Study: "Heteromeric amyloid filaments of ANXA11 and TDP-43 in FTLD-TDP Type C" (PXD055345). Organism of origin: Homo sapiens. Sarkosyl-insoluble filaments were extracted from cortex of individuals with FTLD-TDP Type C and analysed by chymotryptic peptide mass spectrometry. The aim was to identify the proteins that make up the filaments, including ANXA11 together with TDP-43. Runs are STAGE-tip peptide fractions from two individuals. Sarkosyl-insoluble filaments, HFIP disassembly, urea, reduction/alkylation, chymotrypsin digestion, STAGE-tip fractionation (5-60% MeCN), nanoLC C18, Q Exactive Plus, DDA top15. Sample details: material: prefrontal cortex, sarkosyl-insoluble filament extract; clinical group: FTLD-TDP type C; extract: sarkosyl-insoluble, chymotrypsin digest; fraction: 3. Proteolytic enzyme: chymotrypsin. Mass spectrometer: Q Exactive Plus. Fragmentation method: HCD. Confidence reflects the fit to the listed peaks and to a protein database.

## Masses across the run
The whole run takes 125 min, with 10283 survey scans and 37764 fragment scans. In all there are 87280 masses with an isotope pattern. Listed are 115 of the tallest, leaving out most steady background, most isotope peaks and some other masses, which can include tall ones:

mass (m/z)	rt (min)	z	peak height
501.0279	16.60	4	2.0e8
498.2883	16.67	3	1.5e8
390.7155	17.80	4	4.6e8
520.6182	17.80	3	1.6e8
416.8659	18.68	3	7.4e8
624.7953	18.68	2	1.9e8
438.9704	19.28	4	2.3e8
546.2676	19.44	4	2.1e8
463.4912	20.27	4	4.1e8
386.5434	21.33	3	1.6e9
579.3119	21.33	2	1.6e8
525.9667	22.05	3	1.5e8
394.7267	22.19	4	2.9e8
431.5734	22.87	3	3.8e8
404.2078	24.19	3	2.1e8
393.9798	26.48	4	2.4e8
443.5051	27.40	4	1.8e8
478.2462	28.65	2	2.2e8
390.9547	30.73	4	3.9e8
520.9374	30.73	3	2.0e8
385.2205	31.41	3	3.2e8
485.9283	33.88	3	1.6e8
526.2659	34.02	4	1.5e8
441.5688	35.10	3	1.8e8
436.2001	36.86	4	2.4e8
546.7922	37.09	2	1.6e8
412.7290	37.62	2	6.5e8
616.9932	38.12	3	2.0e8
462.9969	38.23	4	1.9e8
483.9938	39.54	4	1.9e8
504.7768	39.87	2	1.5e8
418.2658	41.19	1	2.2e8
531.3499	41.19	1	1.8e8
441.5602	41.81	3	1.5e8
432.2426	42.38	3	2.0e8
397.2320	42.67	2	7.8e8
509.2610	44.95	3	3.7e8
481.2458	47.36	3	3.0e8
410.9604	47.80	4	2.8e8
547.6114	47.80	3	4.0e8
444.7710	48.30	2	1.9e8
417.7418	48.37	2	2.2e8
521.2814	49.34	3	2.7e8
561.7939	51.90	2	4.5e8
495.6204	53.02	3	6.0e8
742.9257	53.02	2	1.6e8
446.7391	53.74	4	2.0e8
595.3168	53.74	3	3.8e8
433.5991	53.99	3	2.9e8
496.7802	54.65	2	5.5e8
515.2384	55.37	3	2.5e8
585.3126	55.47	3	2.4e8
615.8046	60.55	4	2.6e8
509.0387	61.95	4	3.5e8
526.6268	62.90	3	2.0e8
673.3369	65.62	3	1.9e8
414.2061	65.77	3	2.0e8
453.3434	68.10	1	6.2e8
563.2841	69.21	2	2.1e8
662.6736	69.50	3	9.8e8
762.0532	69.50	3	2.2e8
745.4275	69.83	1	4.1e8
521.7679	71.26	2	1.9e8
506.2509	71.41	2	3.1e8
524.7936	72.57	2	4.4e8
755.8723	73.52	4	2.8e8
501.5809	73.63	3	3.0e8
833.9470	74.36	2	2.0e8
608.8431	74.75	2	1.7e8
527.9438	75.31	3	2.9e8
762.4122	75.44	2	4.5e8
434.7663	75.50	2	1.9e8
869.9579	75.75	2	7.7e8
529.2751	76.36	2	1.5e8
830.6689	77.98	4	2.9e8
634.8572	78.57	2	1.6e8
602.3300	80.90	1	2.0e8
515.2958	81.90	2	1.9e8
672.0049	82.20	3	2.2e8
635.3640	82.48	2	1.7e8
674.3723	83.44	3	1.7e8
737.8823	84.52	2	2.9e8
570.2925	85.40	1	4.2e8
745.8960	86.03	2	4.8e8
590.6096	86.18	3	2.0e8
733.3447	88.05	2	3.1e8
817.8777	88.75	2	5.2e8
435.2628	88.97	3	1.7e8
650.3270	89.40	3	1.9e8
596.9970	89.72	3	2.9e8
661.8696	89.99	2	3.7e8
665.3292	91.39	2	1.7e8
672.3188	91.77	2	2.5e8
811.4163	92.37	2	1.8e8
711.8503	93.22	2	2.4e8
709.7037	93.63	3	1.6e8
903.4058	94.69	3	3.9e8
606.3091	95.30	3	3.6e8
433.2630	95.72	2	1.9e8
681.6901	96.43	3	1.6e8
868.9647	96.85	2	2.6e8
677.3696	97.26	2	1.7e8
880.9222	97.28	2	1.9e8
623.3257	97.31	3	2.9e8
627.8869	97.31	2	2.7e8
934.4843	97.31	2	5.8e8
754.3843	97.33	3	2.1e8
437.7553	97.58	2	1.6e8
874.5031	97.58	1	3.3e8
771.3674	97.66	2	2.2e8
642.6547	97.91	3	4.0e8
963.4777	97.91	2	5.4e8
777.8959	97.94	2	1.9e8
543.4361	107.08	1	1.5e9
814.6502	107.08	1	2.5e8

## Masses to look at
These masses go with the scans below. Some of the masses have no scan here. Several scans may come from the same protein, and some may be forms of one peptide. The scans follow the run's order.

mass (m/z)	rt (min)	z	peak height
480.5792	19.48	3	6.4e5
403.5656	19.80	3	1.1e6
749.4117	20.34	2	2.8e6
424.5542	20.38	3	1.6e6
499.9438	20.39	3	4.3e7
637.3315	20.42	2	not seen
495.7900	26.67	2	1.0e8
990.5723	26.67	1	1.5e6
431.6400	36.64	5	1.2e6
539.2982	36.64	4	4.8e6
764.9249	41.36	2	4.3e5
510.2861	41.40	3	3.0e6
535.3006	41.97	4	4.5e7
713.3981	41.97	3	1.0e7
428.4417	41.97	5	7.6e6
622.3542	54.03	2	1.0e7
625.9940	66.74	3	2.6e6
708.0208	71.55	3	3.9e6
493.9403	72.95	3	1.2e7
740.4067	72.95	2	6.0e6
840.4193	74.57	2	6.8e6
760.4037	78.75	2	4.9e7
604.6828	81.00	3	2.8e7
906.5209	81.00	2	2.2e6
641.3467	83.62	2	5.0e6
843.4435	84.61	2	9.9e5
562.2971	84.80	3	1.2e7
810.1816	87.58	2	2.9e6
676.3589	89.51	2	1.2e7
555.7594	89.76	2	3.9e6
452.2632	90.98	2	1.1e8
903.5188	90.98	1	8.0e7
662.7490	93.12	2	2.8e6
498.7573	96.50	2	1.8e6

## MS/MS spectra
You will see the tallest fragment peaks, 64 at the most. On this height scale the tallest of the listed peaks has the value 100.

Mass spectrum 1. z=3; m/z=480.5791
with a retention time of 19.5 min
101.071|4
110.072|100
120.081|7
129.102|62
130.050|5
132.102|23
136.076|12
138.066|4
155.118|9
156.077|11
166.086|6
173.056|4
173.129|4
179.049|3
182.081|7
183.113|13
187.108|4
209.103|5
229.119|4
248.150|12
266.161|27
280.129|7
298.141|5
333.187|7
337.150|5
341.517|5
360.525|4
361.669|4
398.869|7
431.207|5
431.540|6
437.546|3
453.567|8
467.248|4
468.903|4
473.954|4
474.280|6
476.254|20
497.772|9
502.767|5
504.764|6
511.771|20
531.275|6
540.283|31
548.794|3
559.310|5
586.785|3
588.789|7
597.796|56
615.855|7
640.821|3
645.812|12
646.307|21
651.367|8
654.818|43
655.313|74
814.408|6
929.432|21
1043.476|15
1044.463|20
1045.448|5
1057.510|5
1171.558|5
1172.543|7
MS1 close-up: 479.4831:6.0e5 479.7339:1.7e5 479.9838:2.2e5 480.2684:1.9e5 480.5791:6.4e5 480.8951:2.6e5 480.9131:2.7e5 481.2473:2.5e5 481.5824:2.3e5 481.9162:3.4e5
Peak assignments:
y1+ +L	132.10
b2+ +HK	266.16
b8++	476.25
b9++ +A	511.77
b10++ +G	540.28
b11++ +D	597.80
b12++ +N	654.82
y2-NH3+	229.12
b2-H2O+	248.15
b8-H2O++	467.25
b9-H2O++	502.77
b10-H2O++	531.28
b11-H2O++	588.79
b12-H2O++	645.81
b12-NH3++	646.31
internal-GD	173.06
imm. H	110.07
Top candidate: HKSLERAEAGDNL
Estimated confidence: very strong
From: Elongation factor Tu, mitochondrial (TUFM, P49411)

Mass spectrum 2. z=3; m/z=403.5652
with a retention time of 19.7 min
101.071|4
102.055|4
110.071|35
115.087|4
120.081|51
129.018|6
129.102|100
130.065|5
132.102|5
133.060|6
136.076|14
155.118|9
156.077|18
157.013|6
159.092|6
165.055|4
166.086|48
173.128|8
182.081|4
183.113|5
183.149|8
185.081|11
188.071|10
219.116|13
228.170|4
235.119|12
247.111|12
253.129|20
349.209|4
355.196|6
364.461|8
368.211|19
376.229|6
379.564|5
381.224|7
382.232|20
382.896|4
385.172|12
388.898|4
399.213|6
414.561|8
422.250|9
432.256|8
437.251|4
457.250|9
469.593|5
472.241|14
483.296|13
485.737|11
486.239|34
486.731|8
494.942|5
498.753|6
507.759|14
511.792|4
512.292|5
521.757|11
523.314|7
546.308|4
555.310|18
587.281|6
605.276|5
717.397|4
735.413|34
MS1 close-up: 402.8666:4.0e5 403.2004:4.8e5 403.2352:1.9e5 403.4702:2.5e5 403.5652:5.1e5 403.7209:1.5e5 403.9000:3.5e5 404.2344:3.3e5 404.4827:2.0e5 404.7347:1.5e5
Peak assignments:
y1+ +H	156.08
y2+ +P	253.13
y3+ +K	381.22
y7+	735.41
y7++	368.21
y8++ +K	432.26
y10++ +M(ox)V	555.31
b2+ +VM(ox)	247.11
y2-H2O+	235.12
y7-H2O+	717.40
y10-CH4SO++	523.31
y10-H2O++	546.31
b2-CH4SO+	183.11
b4-NH3+	457.25
a2+	219.12
prec-CH4SO+++	382.23
internal-PGSI	355.20
internal-PGSIK	483.30
imm. H	110.07
Top candidate: VM(ox)VKPGSIKPH
Estimated confidence: very strong
From: Elongation factor Tu, mitochondrial (TUFM, P49411)

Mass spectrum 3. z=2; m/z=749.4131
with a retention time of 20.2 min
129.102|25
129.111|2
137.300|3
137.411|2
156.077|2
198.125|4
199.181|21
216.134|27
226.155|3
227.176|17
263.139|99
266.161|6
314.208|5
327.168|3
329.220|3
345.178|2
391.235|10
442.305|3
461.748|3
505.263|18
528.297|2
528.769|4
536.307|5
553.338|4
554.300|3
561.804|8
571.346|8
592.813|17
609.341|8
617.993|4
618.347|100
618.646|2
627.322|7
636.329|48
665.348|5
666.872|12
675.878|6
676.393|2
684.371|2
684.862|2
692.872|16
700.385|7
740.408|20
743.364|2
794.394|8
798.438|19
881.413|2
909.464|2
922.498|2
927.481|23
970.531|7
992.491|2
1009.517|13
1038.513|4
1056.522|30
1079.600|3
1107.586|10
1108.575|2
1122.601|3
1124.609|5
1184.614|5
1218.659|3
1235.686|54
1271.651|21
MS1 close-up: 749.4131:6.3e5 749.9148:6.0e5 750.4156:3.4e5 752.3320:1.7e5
Peak assignments:
y2+ +PF	263.14
y3+ +K	391.24
y4+ +H	528.30
y7+ +GGR	798.44
y8+ +E	927.48
y9+ +E	1056.52
y9++	528.77
y10+ +K	1184.61
y10++	592.81
y11+ +S	1271.65
y11++	636.33
y12++ +L	692.87
b2+ +IL	227.18
b3+ +S	314.21
b4+ +K	442.31
b5+ +E	571.35
b6+ +E	700.39
b9+ +GGR	970.53
b10+ +H	1107.59
b10++	554.30
b11+ +K	1235.69
b11++	618.35
b12++ +P	666.87
y8-H2O+	909.46
y9-H2O+	1038.51
y11-H2O++	627.32
b5-H2O+	553.34
b11-NH3+	1218.66
b11-H2O++	609.34
a2+	199.18
a10+	1079.60
prec-H2O++	740.41
internal-SK-H2O	198.13
internal-SK	216.13
internal-KP	226.16
internal-HK	266.16
internal-SKE-H2O	327.17
internal-LSK	329.22
internal-SKE	345.18
Top candidate: ILSKEEGGRHKPF
Estimated confidence: very strong
From: Elongation factor Tu, mitochondrial (TUFM, P49411)

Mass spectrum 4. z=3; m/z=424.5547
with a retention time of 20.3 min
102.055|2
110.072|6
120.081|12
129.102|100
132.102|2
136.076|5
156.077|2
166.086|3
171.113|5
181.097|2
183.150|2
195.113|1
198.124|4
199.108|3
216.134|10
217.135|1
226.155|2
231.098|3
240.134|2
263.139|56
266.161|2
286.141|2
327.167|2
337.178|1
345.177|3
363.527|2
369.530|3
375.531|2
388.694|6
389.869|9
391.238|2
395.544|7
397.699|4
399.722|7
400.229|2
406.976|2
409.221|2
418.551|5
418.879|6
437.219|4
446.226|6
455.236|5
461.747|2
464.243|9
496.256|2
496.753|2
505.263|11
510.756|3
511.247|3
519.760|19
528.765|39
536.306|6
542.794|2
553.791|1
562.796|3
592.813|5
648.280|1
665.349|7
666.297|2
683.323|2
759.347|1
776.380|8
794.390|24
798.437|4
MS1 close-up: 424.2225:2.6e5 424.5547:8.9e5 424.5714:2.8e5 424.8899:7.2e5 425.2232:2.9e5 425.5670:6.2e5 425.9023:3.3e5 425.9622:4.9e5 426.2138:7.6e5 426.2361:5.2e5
Relative to scan 3, this peptide measures about 226.17 Da lighter. The peaks in common include scan 3's y2+, y3+, y7+, y9++ and y10++. Shifted by that mass, divided by the ion's charge: that scan's b4+ to 216.13 (b2+ here), b5+ to 345.18 (b3+ here), b11++ to 505.26 (b9++ here), b12++ to 553.79 (b10++ here).
Peak assignments:
y1+ +F	166.09
y2+ +P	263.14
y3+ +K	391.24
y7+	798.44
y7++	399.72
y8++ +E	464.24
y9++ +E	528.77
y10++ +K	592.81
y10+++	395.54
b2+ +SK	216.13
b3+ +E	345.18
b9++	505.26
b10++ +P	553.79
y8-H2O++	455.24
y9-H2O++	519.76
b2-H2O+	198.12
b2-NH3+	199.11
b3-H2O+	327.17
b9-H2O++	496.26
b9-NH3++	496.75
prec-H2O+++	418.55
prec-NH3+++	418.88
internal-KP	226.16
internal-HK	266.16
imm. E	102.06
imm. H	110.07
imm. F	120.08
b2+ iso1	217.14
Top candidate: SKEEGGRHKPF
Estimated confidence: very strong
From: Elongation factor Tu, mitochondrial (TUFM, P49411)

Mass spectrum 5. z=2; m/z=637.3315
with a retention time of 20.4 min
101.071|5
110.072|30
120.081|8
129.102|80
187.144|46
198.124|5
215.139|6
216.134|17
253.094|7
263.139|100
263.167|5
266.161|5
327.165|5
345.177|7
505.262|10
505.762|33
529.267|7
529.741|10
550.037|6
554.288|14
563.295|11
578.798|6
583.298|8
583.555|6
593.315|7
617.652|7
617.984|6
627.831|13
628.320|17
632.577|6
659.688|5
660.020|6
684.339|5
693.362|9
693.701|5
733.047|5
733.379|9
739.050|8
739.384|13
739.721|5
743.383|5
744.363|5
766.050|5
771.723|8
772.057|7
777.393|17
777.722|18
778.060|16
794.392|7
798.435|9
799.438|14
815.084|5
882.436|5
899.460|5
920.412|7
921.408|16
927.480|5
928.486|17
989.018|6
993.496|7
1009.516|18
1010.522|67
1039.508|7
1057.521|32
Peak assignments:
y2+ +PF	263.14
y7+	798.44
y8+ +E	927.48
b2+ +SK	216.13
b3+ +E	345.18
b7+	744.36
b9+ +HK	1009.52
b9++	505.26
b2-H2O+	198.12
b3-H2O+	327.17
imm. H	110.07
imm. F	120.08
b9++ iso1	505.76
y7+ iso1	799.44
y8+ iso1	928.49
b9+ iso1	1010.52
Top candidate: SKEEGGRHKPF isolated at M+2
Estimated confidence: very strong
From: Elongation factor Tu, mitochondrial (TUFM, P49411)

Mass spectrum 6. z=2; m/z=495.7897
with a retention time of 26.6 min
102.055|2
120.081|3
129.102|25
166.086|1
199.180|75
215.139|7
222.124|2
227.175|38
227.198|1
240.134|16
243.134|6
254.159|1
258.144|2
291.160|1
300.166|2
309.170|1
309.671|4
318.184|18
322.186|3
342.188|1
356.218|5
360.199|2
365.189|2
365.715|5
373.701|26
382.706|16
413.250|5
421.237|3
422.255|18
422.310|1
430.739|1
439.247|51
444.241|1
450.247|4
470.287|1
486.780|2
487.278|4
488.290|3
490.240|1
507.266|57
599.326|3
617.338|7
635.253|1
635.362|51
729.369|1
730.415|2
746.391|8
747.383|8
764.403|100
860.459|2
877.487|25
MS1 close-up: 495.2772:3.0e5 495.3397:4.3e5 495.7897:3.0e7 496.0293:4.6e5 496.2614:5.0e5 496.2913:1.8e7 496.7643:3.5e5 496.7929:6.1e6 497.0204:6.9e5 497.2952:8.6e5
Peak assignments:
y1+ +F	166.09
y2+ +R	322.19
y3+ +Q	450.25
y4+ +G	507.27
y5+ +K	635.36
y5++	318.18
y6+ +E	764.40
y6++	382.71
y7+ +L	877.49
y7++	439.25
b2+ +IL	227.18
b3+ +E	356.22
b7++	413.25
y4-NH3+	490.24
y5-NH3++	309.67
y6-H2O+	746.39
y6-NH3+	747.38
y6-H2O++	373.70
y7-NH3+	860.46
a2+	199.18
prec-H2O++	486.78
prec-NH3++	487.28
internal-LE-CO	215.14
internal-EK-H2O	240.13
internal-LE	243.13
internal-EK	258.14
internal-GQR	342.19
imm. E	102.06
imm. F	120.08
Top candidate: ILEKGQRF
Estimated confidence: very strong
From: Elongation factor Tu, mitochondrial (TUFM, P49411)

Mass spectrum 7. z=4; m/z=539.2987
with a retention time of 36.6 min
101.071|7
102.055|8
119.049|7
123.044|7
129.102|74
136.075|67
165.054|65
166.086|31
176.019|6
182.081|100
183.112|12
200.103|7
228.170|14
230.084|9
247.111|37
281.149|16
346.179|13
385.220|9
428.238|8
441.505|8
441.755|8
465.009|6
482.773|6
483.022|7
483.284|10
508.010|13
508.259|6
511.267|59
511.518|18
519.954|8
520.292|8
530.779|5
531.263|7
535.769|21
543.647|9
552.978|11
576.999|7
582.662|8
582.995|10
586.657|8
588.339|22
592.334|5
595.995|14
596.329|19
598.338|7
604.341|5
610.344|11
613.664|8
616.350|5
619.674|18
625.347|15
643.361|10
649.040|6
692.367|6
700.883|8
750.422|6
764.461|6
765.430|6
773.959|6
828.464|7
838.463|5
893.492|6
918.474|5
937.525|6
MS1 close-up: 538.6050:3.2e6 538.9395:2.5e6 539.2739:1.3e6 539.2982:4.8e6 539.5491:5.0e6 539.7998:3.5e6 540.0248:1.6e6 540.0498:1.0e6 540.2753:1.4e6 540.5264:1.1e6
Peak assignments:
y1+ +Y	182.08
y2+ +V	281.15
b2+ +VM(ox)	247.11
b3+ +V	346.18
b8+	828.46
b16+++	582.66
b17++ +Q	937.53
b17+++	625.35
b2-CH4SO+	183.11
b8-CH4SO+	764.46
imm. Q	101.07
imm. E	102.06
imm. Y	136.08
b16+++ iso1	583.00
Top candidate: VM(ox)VKPGSIKPHQKVEAQVY
Estimated confidence: strong
From: Elongation factor Tu, mitochondrial (TUFM, P49411)

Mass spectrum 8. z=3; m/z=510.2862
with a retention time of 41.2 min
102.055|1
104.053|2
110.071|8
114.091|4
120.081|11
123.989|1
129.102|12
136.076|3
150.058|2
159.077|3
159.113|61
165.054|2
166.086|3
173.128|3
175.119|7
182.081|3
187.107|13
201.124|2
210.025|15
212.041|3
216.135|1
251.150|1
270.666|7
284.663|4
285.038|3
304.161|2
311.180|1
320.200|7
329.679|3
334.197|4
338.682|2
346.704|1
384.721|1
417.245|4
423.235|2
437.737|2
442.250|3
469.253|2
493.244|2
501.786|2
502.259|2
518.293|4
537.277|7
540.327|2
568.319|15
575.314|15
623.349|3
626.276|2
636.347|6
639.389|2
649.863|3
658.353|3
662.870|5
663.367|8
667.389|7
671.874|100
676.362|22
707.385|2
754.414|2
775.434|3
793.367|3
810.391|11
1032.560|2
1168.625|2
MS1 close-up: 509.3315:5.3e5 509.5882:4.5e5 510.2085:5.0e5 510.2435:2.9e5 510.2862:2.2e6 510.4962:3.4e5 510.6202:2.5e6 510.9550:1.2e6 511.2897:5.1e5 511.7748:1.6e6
Peak assignments:
y1+ +R	175.12
y2+ +E	304.16
y3+ +L	417.25
y4+ +T	518.29
y5+ +G	575.31
y6+ +T	676.36
y6++	338.68
y7+ +V	775.43
y10+ +GTV	1032.56
y12++ +GR	623.35
y13++ +P	671.87
b2+ +SV	187.11
b8+	754.41
y6-H2O+	658.35
y6-H2O++	329.68
y13-H2O++	662.87
y13-NH3++	663.37
b6-NH3+	537.28
b10-NH3++	469.25
a2+	159.11
internal-GT	159.08
internal-TV-CO	173.13
internal-TV	201.12
internal-PGR	311.18
internal-PGRGTV	568.32
imm. E	102.06
Top candidate: SVPGRGTVVTGTLER
Estimated confidence: very strong
From: Elongation factor Tu, mitochondrial (TUFM, P49411)

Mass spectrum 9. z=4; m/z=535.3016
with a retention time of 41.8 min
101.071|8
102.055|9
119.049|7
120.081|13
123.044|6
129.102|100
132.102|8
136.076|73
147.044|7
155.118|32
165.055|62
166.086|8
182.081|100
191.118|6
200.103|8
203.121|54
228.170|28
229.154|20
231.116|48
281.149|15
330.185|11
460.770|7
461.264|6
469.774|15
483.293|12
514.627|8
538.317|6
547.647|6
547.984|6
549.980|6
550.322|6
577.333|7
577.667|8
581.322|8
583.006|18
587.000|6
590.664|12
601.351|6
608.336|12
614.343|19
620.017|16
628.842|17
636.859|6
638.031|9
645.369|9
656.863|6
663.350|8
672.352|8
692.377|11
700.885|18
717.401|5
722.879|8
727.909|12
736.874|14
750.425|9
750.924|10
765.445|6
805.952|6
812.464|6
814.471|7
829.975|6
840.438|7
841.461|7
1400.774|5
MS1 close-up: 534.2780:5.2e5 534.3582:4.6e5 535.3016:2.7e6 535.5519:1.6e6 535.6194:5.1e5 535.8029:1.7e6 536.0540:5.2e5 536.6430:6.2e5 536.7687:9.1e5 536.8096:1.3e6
Relative to scan 7, the neutral mass is about 15.99 Da lighter. Shared peaks include scan 7's y1+ and y2+. Moved by the same mass, divided by the ion's charge: that scan's b2+ to 231.12, b3+ to 330.19, b8+ to 812.46, b16+++ to 577.33, b17+++ to 620.02.
Peak assignments:
y1+ +Y	182.08
y2+ +V	281.15
b2+ +VM	231.12
b3+ +V	330.19
b8+	812.46
b15++	829.98
b16+++ +A	577.33
b17+++ +Q	620.02
a2+	203.12
internal-PGSIK	483.29
imm. Q	101.07
imm. E	102.06
imm. Y	136.08
b16+++ iso1	577.67
Top candidate: VMVKPGSIKPHQKVEAQVY
Estimated confidence: strong
From: Elongation factor Tu, mitochondrial (TUFM, P49411)

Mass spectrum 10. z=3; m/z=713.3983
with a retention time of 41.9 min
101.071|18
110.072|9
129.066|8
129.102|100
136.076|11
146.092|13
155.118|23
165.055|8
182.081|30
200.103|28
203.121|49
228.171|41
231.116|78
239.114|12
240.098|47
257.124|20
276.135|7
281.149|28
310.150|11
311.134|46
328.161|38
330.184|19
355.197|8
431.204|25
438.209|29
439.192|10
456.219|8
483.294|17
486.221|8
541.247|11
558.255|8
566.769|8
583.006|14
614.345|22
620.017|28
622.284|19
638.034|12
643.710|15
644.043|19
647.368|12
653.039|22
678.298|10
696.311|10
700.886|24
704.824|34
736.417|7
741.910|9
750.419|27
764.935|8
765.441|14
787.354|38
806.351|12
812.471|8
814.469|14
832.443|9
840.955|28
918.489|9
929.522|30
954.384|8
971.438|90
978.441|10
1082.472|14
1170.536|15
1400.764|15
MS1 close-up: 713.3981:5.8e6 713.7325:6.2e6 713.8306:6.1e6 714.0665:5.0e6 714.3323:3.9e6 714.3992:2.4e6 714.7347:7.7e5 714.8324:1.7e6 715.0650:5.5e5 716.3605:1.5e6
The same neutral mass as scan 9, at another charge and at about the same time. Shared peaks include that scan's b2+, b3+, b8+, y1+ and y2+.
Peak assignments:
y1+ +Y	182.08
y2+ +V	281.15
y15++	840.96
b2+ +VM	231.12
b3+ +V	330.18
b8+	812.47
b17++	929.52
y15-NH3++	832.44
a2+	203.12
internal-PGSI	355.20
internal-PGSIK	483.29
imm. Q	101.07
imm. H	110.07
imm. Y	136.08
Top candidate: VMVKPGSIKPHQKVEAQVY
Estimated confidence: strong
From: Elongation factor Tu, mitochondrial (TUFM, P49411)
Probable second peptide in the scan: QQAQPSPMQHQF (2+, m/z 713.83): b2+ 257.12, b3+ 328.16, y3+ 431.20, b4+ 456.22, y6+ 787.35, y8+ 971.44, y10+ 1170.54

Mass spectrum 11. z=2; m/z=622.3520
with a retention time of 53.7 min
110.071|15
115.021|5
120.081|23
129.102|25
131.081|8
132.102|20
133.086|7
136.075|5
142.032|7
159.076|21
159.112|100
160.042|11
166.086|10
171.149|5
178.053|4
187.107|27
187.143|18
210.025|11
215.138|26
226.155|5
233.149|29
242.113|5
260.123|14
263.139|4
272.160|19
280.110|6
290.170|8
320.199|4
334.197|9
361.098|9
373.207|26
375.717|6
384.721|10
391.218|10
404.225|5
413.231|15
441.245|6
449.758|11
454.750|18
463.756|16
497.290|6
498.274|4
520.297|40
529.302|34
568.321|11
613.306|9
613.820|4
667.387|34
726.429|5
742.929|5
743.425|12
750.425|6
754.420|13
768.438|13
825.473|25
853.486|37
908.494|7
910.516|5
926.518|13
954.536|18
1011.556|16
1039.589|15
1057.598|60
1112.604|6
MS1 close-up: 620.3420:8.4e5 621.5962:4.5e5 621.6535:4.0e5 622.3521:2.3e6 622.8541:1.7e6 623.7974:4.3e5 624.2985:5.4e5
Against scan 8, the neutral mass is about 285.15 Da lighter. Recurring here: scan 8's b2+ and b8+. Moved by the same mass, divided by the ion's charge: scan 8's y3+ to 132.10 (y1+ here), y4+ to 233.15 (y2+ here), y5+ to 290.17 (y3+ here), y6+ to 391.22 (y4+ here), y13++ to 529.30 (y11++ here).
Peak assignments:
y1+ +L	132.10
y2+ +T	233.15
y3+ +G	290.17
y4+ +T	391.22
y11+	1057.60
y11++	529.30
b2+ +SV	187.11
b8+	754.42
b9+ +V	853.49
b10+ +T	954.54
b11+ +G	1011.56
b12+ +T	1112.60
y2-H2O+	215.14
y3-H2O+	272.16
y4-H2O+	373.21
y11-H2O+	1039.59
y11-H2O++	520.30
a2+	159.11
a8+	726.43
internal-GT-CO	131.08
internal-GT	159.08
internal-TGT-H2O	242.11
internal-TGT	260.12
internal-PGRGTV	568.32
Top candidate: SVPGRGTVVTGTL
Estimated confidence: very strong
From: Elongation factor Tu, mitochondrial (TUFM, P49411)

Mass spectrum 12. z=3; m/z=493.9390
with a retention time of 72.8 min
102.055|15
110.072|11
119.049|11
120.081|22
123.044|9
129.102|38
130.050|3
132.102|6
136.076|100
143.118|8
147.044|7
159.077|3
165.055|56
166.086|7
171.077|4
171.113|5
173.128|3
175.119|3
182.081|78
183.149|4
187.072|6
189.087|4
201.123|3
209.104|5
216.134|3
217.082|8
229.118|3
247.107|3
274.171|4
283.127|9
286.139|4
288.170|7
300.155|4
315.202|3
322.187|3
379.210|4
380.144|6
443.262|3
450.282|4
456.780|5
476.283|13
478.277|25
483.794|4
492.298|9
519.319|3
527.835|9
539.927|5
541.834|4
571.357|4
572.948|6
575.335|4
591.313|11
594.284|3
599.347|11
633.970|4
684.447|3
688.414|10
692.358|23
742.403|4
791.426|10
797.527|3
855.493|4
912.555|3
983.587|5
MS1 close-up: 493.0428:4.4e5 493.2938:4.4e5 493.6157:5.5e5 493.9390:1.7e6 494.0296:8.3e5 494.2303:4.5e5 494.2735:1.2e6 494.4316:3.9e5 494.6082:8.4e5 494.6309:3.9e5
Peak assignments:
y1+ +Y	182.08
y2+ +T	283.13
b2+ +KS	216.13
b3+ +V	315.20
b4+ +Q	443.26
b5+ +K	571.36
b6+ +L	684.45
b7+ +L	797.53
b8+ +D	912.56
b8++	456.78
b9+ +A	983.59
b9++	492.30
b10++ +V	541.83
b11++ +D	599.35
y3-H2O+	380.14
internal-DAV	286.14
internal-LDA	300.16
imm. Y	136.08
Top candidate: KSVQKLLDAVDTY
Estimated confidence: very strong
From: Elongation factor Tu, mitochondrial (TUFM, P49411)

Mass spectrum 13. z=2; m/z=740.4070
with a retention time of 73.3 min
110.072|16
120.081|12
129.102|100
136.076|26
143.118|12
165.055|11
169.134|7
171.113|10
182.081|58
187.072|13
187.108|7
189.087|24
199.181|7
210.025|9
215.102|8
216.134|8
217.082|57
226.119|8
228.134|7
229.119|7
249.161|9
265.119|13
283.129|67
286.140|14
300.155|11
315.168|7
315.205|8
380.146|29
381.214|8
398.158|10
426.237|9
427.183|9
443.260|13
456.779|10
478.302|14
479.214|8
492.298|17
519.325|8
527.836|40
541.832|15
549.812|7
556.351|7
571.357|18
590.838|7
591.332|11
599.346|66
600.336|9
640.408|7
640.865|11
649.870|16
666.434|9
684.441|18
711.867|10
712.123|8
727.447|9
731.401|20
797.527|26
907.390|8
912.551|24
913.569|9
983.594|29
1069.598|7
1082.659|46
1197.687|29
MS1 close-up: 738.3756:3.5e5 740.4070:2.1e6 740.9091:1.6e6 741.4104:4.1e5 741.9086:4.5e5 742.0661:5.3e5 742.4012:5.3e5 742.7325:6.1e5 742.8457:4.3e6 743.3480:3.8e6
Same neutral mass as scan 12, at another charge. The peaks in common include that scan's b8+, b8++, b9+, b9++, b10++, b11++, y1+ and y2+.
Peak assignments:
y1+ +Y	182.08
y2+ +T	283.13
y3+ +D	398.16
b2+ +KS	216.13
b3+ +V	315.21
b4+ +Q	443.26
b5+ +K	571.36
b6+ +L	684.44
b7+ +L	797.53
b8+ +D	912.55
b8++	456.78
b9+ +A	983.59
b9++	492.30
b10+ +V	1082.66
b10++	541.83
b11+ +D	1197.69
b11++	599.35
b12++ +T	649.87
y2-H2O+	265.12
y3-H2O+	380.15
y4-H2O+	479.21
b4-NH3+	426.24
b6-H2O+	666.43
b11-NH3++	590.84
b12-H2O++	640.87
prec-H2O++	731.40
internal-AV-CO	143.12
internal-AV	171.11
internal-DA	187.07
internal-SV	187.11
internal-DT-CO	189.09
internal-VD	215.10
internal-DT	217.08
internal-VQ	228.13
internal-LD	229.12
internal-DAV	286.14
internal-LDA	300.16
internal-SVQ	315.17
imm. Y	136.08
Top candidate: KSVQKLLDAVDTY
Estimated confidence: very strong
From: Elongation factor Tu, mitochondrial (TUFM, P49411)

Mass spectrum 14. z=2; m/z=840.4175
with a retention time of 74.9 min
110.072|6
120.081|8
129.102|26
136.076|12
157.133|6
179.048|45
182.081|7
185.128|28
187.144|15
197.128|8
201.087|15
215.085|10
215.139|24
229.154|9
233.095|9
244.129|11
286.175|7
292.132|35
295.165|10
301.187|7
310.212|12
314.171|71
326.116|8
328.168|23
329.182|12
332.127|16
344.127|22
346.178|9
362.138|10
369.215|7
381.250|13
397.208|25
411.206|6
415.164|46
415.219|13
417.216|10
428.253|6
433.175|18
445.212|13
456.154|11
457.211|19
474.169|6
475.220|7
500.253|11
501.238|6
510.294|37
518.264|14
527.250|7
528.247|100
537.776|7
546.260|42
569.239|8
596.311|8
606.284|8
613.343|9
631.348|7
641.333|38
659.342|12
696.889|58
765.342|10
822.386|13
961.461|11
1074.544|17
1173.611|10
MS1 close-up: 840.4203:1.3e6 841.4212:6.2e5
Peak assignments:
y1+ +C(cam)	179.05
y2+ +L	292.13
y6+	606.28
b7+	765.34
b9+ +PV	961.46
b10+ +I	1074.54
b10++	537.78
b11+ +V	1173.61
b13++ +GS	659.34
imm. Y	136.08
Top candidate: GYKGEETPVIVGSALC(cam)
Estimated confidence: strong
From: Elongation factor Tu, mitochondrial (TUFM, P49411)

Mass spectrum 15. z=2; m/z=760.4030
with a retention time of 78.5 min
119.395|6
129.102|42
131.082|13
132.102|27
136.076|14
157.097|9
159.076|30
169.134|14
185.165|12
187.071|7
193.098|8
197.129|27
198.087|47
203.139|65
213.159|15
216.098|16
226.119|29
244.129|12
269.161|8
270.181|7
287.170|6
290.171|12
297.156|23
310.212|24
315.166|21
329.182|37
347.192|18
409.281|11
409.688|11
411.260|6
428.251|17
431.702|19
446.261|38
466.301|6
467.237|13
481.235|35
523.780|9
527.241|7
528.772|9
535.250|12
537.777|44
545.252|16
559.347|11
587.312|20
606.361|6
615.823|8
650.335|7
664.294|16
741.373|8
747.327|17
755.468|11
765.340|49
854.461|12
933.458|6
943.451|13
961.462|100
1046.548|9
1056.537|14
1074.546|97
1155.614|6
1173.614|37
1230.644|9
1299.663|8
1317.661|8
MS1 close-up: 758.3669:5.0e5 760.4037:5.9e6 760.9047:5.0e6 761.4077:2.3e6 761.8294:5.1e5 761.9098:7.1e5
Compared with scan 14, this peptide measures about 160.03 Da lighter. Shared peaks include scan 14's b7+, b9+, b10+, b10++ and b11+. Moved by the same mass: that scan's y2+ to 132.10 (y1+ here), y6+ to 446.26 (y5+ here).
Peak assignments:
y1+ +L	132.10
y2+ +A	203.14
y3+ +S	290.17
y4+ +G	347.19
y5+ +V	446.26
y6+ +I	559.35
y8+ +PV	755.47
b5+	535.25
b6+ +E	664.29
b7+ +T	765.34
b8++ +P	431.70
b9+ +V	961.46
b9++	481.24
b10+ +I	1074.55
b10++	537.78
b11+ +V	1173.61
b11++	587.31
b12+ +G	1230.64
b12++	615.82
b13+ +S	1317.66
y4-H2O+	329.18
y5-H2O+	428.25
b7-H2O+	747.33
b9-H2O+	943.45
b10-H2O+	1056.54
b10-H2O++	528.77
b11-H2O+	1155.61
b13-H2O+	1299.66
b13-H2O++	650.34
a2+	193.10
a10+	1046.55
internal-VG-CO	129.10
internal-SA-CO	131.08
internal-VG	157.10
internal-SA	159.08
internal-PV-CO	169.13
internal-VI-CO	185.17
internal-GE	187.07
internal-PV	197.13
internal-GSA-H2O	198.09
internal-VI	213.16
internal-GSA	216.10
internal-VGS-H2O	226.12
internal-VGS	244.13
internal-IVG	270.18
internal-KGE-H2O	297.16
internal-PVI	310.21
internal-KGE	315.17
internal-PVIV	409.28
internal-TPVI	411.26
internal-PVIVG	466.30
imm. Y	136.08
Top candidate: GYKGEETPVIVGSAL
Estimated confidence: very strong
From: Elongation factor Tu, mitochondrial (TUFM, P49411)

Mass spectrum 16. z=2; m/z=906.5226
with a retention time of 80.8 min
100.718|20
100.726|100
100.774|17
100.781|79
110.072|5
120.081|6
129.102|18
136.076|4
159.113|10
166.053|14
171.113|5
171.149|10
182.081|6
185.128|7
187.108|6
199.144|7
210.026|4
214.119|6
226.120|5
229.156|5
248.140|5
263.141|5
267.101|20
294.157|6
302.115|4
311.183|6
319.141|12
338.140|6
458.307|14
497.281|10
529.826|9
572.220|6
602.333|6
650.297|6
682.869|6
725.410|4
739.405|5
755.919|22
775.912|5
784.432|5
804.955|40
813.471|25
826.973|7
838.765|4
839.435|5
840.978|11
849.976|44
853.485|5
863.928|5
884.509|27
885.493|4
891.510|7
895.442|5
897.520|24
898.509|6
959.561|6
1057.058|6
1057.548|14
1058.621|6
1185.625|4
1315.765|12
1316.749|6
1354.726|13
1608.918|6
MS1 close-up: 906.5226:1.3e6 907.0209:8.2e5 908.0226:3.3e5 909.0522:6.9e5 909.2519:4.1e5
Relative to scan 8, the neutral mass is about 283.19 Da heavier. Shared peaks include that scan's b2+. Moved by the same mass, divided by the ion's charge: that scan's y1+ to 458.31 (y4+ here), y6+ to 959.56 (y9+ here), y7+ to 1058.62 (y10+ here), y10+ to 1315.77 (y13+ here), y13++ to 813.47 (y16++ here).
Peak assignments:
y4+	458.31
y9+	959.56
y10+ +V	1058.62
y13+ +GTV	1315.77
y16++ +PGR	813.47
b2+ +SV	187.11
b5+ +PGR	497.28
b9+	853.49
b14+	1354.73
b15++ +R	755.92
b16++ +G	784.43
b17++ +I	840.98
y16-NH3+	1608.92
y16-NH3++	804.96
b16-NH3++	775.91
a2+	159.11
prec-H2O++	897.52
internal-PGR	311.18
Top candidate: SVPGRGTVVTGTLERGIL
Estimated confidence: strong
From: Elongation factor Tu, mitochondrial (TUFM, P49411)

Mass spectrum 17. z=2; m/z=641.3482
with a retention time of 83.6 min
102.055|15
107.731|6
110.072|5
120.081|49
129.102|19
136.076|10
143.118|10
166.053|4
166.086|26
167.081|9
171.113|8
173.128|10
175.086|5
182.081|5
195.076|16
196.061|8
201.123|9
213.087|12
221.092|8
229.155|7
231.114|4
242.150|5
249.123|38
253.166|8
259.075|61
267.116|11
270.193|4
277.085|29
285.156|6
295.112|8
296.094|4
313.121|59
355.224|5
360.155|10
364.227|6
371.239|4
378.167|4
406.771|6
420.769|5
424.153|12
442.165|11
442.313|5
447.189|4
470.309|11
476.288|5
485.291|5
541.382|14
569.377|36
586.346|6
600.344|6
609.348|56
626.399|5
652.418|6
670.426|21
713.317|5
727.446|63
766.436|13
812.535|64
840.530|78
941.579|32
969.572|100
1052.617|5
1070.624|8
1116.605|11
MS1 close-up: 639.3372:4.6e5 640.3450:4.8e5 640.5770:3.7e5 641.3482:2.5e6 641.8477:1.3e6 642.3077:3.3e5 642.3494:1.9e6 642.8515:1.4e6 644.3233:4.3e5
Peak assignments:
y1+ +F	166.09
y2+ +M(ox)	313.12
y3+ +E	442.17
y6+ +TGI	713.32
b2+ +IR	270.19
b3+ +T	371.24
b4+ +V	470.31
b5+ +V	569.38
b6+ +T	670.43
b7+ +G	727.45
b7++	364.23
b8+ +I	840.53
b8++	420.77
b9+ +E	969.57
b9++	485.29
b10+ +M(ox)	1116.61
y2-CH4SO+	249.12
y2-H2O+	295.11
y3-CH4SO+	378.17
y3-H2O+	424.15
b2-NH3+	253.17
b6-H2O+	652.42
b7-H2O++	355.22
b9-H2O++	476.29
b10-CH4SO+	1052.62
a4+	442.31
a5+	541.38
a8+	812.54
a9+	941.58
prec-CH4SO++	609.35
internal-GI-CO	143.12
internal-GI	171.11
internal-TV-CO	173.13
internal-TV	201.12
internal-EM(ox)-H2O	259.08
internal-EM(ox)	277.09
internal-GIEM(ox)	447.19
imm. E	102.06
imm. F	120.08
Top candidate: IRTVVTGIEM(ox)F
Estimated confidence: very strong
From: Elongation factor Tu, mitochondrial (TUFM, P49411)

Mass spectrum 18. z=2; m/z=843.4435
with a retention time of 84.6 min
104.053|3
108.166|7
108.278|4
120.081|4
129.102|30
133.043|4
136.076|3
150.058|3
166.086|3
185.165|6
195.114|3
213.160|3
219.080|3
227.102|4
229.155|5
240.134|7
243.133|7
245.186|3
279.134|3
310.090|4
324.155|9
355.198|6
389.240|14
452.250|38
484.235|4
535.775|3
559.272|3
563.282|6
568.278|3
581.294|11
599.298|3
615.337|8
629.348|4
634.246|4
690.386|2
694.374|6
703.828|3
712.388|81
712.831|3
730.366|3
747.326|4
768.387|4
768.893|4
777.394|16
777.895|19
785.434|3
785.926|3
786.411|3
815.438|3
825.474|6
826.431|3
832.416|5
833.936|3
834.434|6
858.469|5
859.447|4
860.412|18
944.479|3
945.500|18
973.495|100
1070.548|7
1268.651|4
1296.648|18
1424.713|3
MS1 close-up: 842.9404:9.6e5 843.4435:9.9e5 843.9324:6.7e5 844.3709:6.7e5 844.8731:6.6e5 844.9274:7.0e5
Peak assignments:
y3+ +KEL	389.24
y5+ +PE	615.34
y6+ +P	712.39
y7+ +L	825.47
y13++	785.43
b5+	634.25
b6+ +I	747.33
b7+ +I	860.41
b8+ +L	973.50
b9+ +P	1070.55
b9++	535.78
b11+ +PE	1296.65
b13++ +KE	777.39
y2-H2O+	243.13
y6-H2O+	694.37
b13-H2O++	768.39
b13-NH3++	768.89
a2+	219.08
a7+	832.42
a8+	945.50
a11+	1268.65
prec-H2O++	833.94
prec-NH3++	834.43
internal-PP	195.11
internal-PE	227.10
internal-PPE	324.16
internal-PEK	355.20
internal-PPEK	452.25
internal-PPEKE	581.29
imm. M	104.05
imm. C(cam)	133.04
b13++ iso1	777.90
Top candidate: DMAC(cam)RIILPPEKEL isolated at M+1
Estimated confidence: very strong
From: Elongation factor Tu, mitochondrial (TUFM, P49411)

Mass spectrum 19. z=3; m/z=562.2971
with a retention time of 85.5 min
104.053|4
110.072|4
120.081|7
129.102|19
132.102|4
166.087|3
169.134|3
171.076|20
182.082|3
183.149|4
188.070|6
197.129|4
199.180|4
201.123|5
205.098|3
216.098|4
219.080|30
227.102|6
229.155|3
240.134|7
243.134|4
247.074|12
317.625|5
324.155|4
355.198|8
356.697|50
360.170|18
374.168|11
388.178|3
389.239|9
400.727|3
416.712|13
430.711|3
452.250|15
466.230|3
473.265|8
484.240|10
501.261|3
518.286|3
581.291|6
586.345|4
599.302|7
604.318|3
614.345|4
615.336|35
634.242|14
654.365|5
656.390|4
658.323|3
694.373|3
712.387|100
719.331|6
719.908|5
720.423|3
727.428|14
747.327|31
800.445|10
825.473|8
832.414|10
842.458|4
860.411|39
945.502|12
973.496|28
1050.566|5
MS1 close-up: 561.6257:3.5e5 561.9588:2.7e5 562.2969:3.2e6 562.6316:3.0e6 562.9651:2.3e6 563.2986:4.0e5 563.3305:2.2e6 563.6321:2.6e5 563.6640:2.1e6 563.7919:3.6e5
Peak assignments:
y1+ +L	132.10
y3+ +KE	389.24
y4+ +E	518.29
y5+ +P	615.34
y6+ +P	712.39
y6++	356.70
y7+ +L	825.47
y12++	719.91
b2+ +DM	247.07
b5+ +AC(cam)R	634.24
b5++	317.63
b6+ +I	747.33
b6++	374.17
b7+ +I	860.41
b7++	430.71
b8+ +L	973.50
y2-H2O+	243.13
y6-H2O+	694.37
a2+	219.08
a6+	719.33
a7+	832.41
a8+	945.50
internal-PE	227.10
internal-PPE	324.16
internal-PEK	355.20
internal-AC(cam)R	388.18
internal-PPEK	452.25
internal-PEKE	484.24
internal-AC(cam)RI	501.26
internal-PPEKE	581.29
imm. M	104.05
Top candidate: DMAC(cam)RIILPPEKEL
Estimated confidence: very strong
From: Elongation factor Tu, mitochondrial (TUFM, P49411)

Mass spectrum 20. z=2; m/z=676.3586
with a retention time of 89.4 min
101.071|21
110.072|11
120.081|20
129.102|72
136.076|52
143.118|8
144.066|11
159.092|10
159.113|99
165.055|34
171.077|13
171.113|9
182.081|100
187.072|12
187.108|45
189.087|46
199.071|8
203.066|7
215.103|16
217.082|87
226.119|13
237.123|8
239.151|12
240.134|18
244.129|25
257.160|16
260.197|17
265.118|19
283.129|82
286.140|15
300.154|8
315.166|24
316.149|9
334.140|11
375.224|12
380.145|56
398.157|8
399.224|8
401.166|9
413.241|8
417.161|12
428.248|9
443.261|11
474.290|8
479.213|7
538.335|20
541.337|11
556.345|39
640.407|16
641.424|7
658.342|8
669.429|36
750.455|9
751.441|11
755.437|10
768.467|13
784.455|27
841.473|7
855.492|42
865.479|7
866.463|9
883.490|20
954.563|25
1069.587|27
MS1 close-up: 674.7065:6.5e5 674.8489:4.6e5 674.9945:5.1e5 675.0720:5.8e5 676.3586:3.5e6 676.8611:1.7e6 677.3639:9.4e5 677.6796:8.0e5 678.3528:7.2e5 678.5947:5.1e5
Compared with scan 12, this peptide measures about 128.09 Da lighter. The peaks in common include that scan's y1+ and y2+. Shifted by that mass: scan 12's b3+ to 187.11 (b2+ here), b4+ to 315.17 (b3+ here), b5+ to 443.26 (b4+ here), b6+ to 556.35 (b5+ here), b7+ to 669.43 (b6+ here).
Peak assignments:
y1+ +Y	182.08
y2+ +T	283.13
y3+ +D	398.16
b2+ +SV	187.11
b3+ +Q	315.17
b4+ +K	443.26
b5+ +L	556.35
b6+ +L	669.43
b7+ +D	784.46
b8+ +A	855.49
b8++	428.25
b9+ +V	954.56
b10+ +D	1069.59
y2-H2O+	265.12
y3-H2O+	380.15
y4-H2O+	479.21
b5-H2O+	538.34
a2+	159.11
internal-AV-CO	143.12
internal-AV	171.11
internal-DA	187.07
internal-DT-CO	189.09
internal-DT-H2O	199.07
internal-VD	215.10
internal-DT	217.08
internal-QK	257.16
internal-DAV	286.14
internal-LDA	300.15
internal-VDT	316.15
internal-LDAV	399.22
internal-DAVD	401.17
internal-LLDA	413.24
imm. Q	101.07
imm. Y	136.08
Top candidate: SVQKLLDAVDTY
Estimated confidence: very strong
From: Elongation factor Tu, mitochondrial (TUFM, P49411)

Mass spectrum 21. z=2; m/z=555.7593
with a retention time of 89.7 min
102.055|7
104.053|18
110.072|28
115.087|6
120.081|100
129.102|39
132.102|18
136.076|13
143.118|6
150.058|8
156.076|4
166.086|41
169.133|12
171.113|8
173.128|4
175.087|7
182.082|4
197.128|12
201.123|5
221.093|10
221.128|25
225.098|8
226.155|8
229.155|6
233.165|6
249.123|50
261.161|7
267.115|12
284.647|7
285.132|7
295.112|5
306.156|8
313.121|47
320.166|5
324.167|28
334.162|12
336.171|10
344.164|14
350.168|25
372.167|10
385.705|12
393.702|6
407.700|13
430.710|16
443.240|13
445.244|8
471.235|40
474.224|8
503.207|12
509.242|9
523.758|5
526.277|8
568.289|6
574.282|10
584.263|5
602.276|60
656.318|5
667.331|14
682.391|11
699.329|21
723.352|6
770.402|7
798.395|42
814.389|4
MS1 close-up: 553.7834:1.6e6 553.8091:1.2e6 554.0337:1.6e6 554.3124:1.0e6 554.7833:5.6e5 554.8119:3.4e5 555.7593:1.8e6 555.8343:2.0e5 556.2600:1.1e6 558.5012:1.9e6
Peak assignments:
y1+ +F	166.09
y2+ +M(ox)	313.12
y4+ +PV	509.24
b3+ +VSH	324.17
b4+ +F	471.24
b5+ +M	602.28
b6+ +P	699.33
b6++	350.17
b7+ +V	798.40
y2-CH4SO+	249.12
y2-H2O+	295.11
y4-CH4SO+	445.24
y6-CH4SO+	723.35
b3-H2O+	306.16
b5-H2O+	584.26
a4+	443.24
a5+	574.28
a7+	770.40
prec-CH4SO++	523.76
internal-PV-CO	169.13
internal-PV	197.13
internal-SH	225.10
internal-HF	285.13
internal-PVM(ox)	344.16
internal-SHF	372.17
internal-SHFM	503.21
imm. M	104.05
imm. H	110.07
imm. F	120.08
Top candidate: VSHFMPVM(ox)F
Estimated confidence: very strong
From: Elongation factor Tu, mitochondrial (TUFM, P49411)

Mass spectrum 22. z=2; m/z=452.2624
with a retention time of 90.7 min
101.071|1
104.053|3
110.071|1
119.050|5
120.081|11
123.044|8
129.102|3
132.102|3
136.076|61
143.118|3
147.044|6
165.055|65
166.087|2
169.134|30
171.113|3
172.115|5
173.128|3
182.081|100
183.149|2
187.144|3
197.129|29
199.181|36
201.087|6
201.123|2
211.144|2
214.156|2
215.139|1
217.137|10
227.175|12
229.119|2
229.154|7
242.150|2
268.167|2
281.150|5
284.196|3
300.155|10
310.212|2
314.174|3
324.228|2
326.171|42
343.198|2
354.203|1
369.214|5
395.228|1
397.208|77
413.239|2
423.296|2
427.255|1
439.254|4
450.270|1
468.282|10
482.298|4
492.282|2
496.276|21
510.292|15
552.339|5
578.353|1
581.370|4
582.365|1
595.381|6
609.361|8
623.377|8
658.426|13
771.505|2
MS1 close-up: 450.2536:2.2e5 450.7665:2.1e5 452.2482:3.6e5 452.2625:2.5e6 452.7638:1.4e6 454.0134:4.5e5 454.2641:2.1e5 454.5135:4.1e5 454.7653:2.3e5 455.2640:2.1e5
Peak assignments:
y1+ +Y	182.08
y2+ +V	281.15
b2+ +LL	227.18
b3+ +P	324.23
b4+ +V	423.30
b5+ +E	552.34
b6+ +A	623.38
a2+	199.18
a6+	595.38
internal-VEA	300.16
internal-LPV	310.21
internal-PVE	326.17
internal-PVEA	397.21
internal-LPVE	439.25
internal-PVEAV	496.28
imm. Y	136.08
Top candidate: LLPVEAVY
Estimated confidence: strong
From: Elongation factor Tu, mitochondrial (TUFM, P49411)

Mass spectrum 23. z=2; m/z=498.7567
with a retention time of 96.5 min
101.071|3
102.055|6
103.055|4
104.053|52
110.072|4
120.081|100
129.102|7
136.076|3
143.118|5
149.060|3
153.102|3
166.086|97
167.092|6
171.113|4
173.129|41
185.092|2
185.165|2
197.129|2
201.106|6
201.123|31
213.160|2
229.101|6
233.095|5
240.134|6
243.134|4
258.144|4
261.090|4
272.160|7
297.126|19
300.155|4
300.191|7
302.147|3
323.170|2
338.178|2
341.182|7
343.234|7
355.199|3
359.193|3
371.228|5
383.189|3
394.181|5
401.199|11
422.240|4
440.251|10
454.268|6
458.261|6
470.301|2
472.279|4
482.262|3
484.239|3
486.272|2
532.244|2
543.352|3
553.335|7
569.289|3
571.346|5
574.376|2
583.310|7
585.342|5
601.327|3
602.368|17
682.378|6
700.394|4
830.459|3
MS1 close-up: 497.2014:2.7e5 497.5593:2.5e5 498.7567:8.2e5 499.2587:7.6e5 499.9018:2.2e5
Peak assignments:
y1+ +F	166.09
y2+ +M	297.13
b2+ +TV	201.12
b3+ +V	300.19
b5+ +TG	458.26
b6+ +I	571.35
b7+ +E	700.39
b5-H2O+	440.25
b6-H2O+	553.34
b7-H2O+	682.38
a2+	173.13
a6+	543.35
internal-GI-CO	143.12
internal-GI	171.11
internal-EM-CO	233.10
internal-VTG-H2O	240.13
internal-IE	243.13
internal-VTG	258.14
internal-EM	261.09
internal-TGI	272.16
internal-GIE	300.16
internal-VTGI	371.23
imm. E	102.06
imm. M	104.05
imm. F	120.08
y1+ iso1	167.09
Top candidate: TVVTGIEMF
Estimated confidence: very strong
From: Elongation factor Tu, mitochondrial (TUFM, P49411)

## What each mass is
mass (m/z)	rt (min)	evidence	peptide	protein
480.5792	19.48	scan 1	HKSLERAEAGDNL	TUFM
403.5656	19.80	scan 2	VM(ox)VKPGSIKPH	TUFM
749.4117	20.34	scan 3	ILSKEEGGRHKPF	TUFM
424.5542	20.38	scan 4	SKEEGGRHKPF	TUFM
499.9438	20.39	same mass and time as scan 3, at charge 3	ILSKEEGGRHKPF	TUFM
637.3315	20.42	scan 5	SKEEGGRHKPF isolated at M+2	TUFM
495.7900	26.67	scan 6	ILEKGQRF	TUFM
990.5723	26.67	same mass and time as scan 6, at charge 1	ILEKGQRF	TUFM
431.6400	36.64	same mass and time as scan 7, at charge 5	VM(ox)VKPGSIKPHQKVEAQVY	TUFM
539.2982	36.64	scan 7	VM(ox)VKPGSIKPHQKVEAQVY	TUFM
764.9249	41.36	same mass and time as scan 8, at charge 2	SVPGRGTVVTGTLER	TUFM
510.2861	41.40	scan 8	SVPGRGTVVTGTLER	TUFM
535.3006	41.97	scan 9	VMVKPGSIKPHQKVEAQVY	TUFM
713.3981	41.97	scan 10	VMVKPGSIKPHQKVEAQVY	TUFM
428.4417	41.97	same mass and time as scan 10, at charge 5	VMVKPGSIKPHQKVEAQVY	TUFM
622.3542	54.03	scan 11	SVPGRGTVVTGTL	TUFM
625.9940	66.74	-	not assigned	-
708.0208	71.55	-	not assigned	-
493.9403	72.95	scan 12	KSVQKLLDAVDTY	TUFM
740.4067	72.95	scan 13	KSVQKLLDAVDTY	TUFM
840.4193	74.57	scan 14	GYKGEETPVIVGSALC(cam)	TUFM
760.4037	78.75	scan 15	GYKGEETPVIVGSAL	TUFM
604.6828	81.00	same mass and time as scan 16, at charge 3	SVPGRGTVVTGTLERGIL	TUFM
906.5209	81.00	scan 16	SVPGRGTVVTGTLERGIL	TUFM
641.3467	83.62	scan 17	IRTVVTGIEM(ox)F	TUFM
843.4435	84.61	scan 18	DMAC(cam)RIILPPEKEL isolated at M+1	TUFM
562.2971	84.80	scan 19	DMAC(cam)RIILPPEKEL	TUFM
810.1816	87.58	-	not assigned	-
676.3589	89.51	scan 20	SVQKLLDAVDTY	TUFM
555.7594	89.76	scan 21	VSHFMPVM(ox)F	TUFM
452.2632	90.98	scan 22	LLPVEAVY	TUFM
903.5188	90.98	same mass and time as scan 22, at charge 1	LLPVEAVY	TUFM
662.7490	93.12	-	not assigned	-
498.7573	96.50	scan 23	TVVTGIEMF	TUFM

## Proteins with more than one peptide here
- Scans 1, 2, 3, 4, 5, 6, 7, 8, 9, 10, 11, 12, 13, 14, 15, 16, 17, 18, 19, 20, 21, 22 and 23: 18 peptides of Elongation factor Tu, mitochondrial (TUFM, P49411). These scans cover residues 210-225, 237-249, 262-287, 302-325, 342-382, 387-400 and 418-425 of its 455 residues.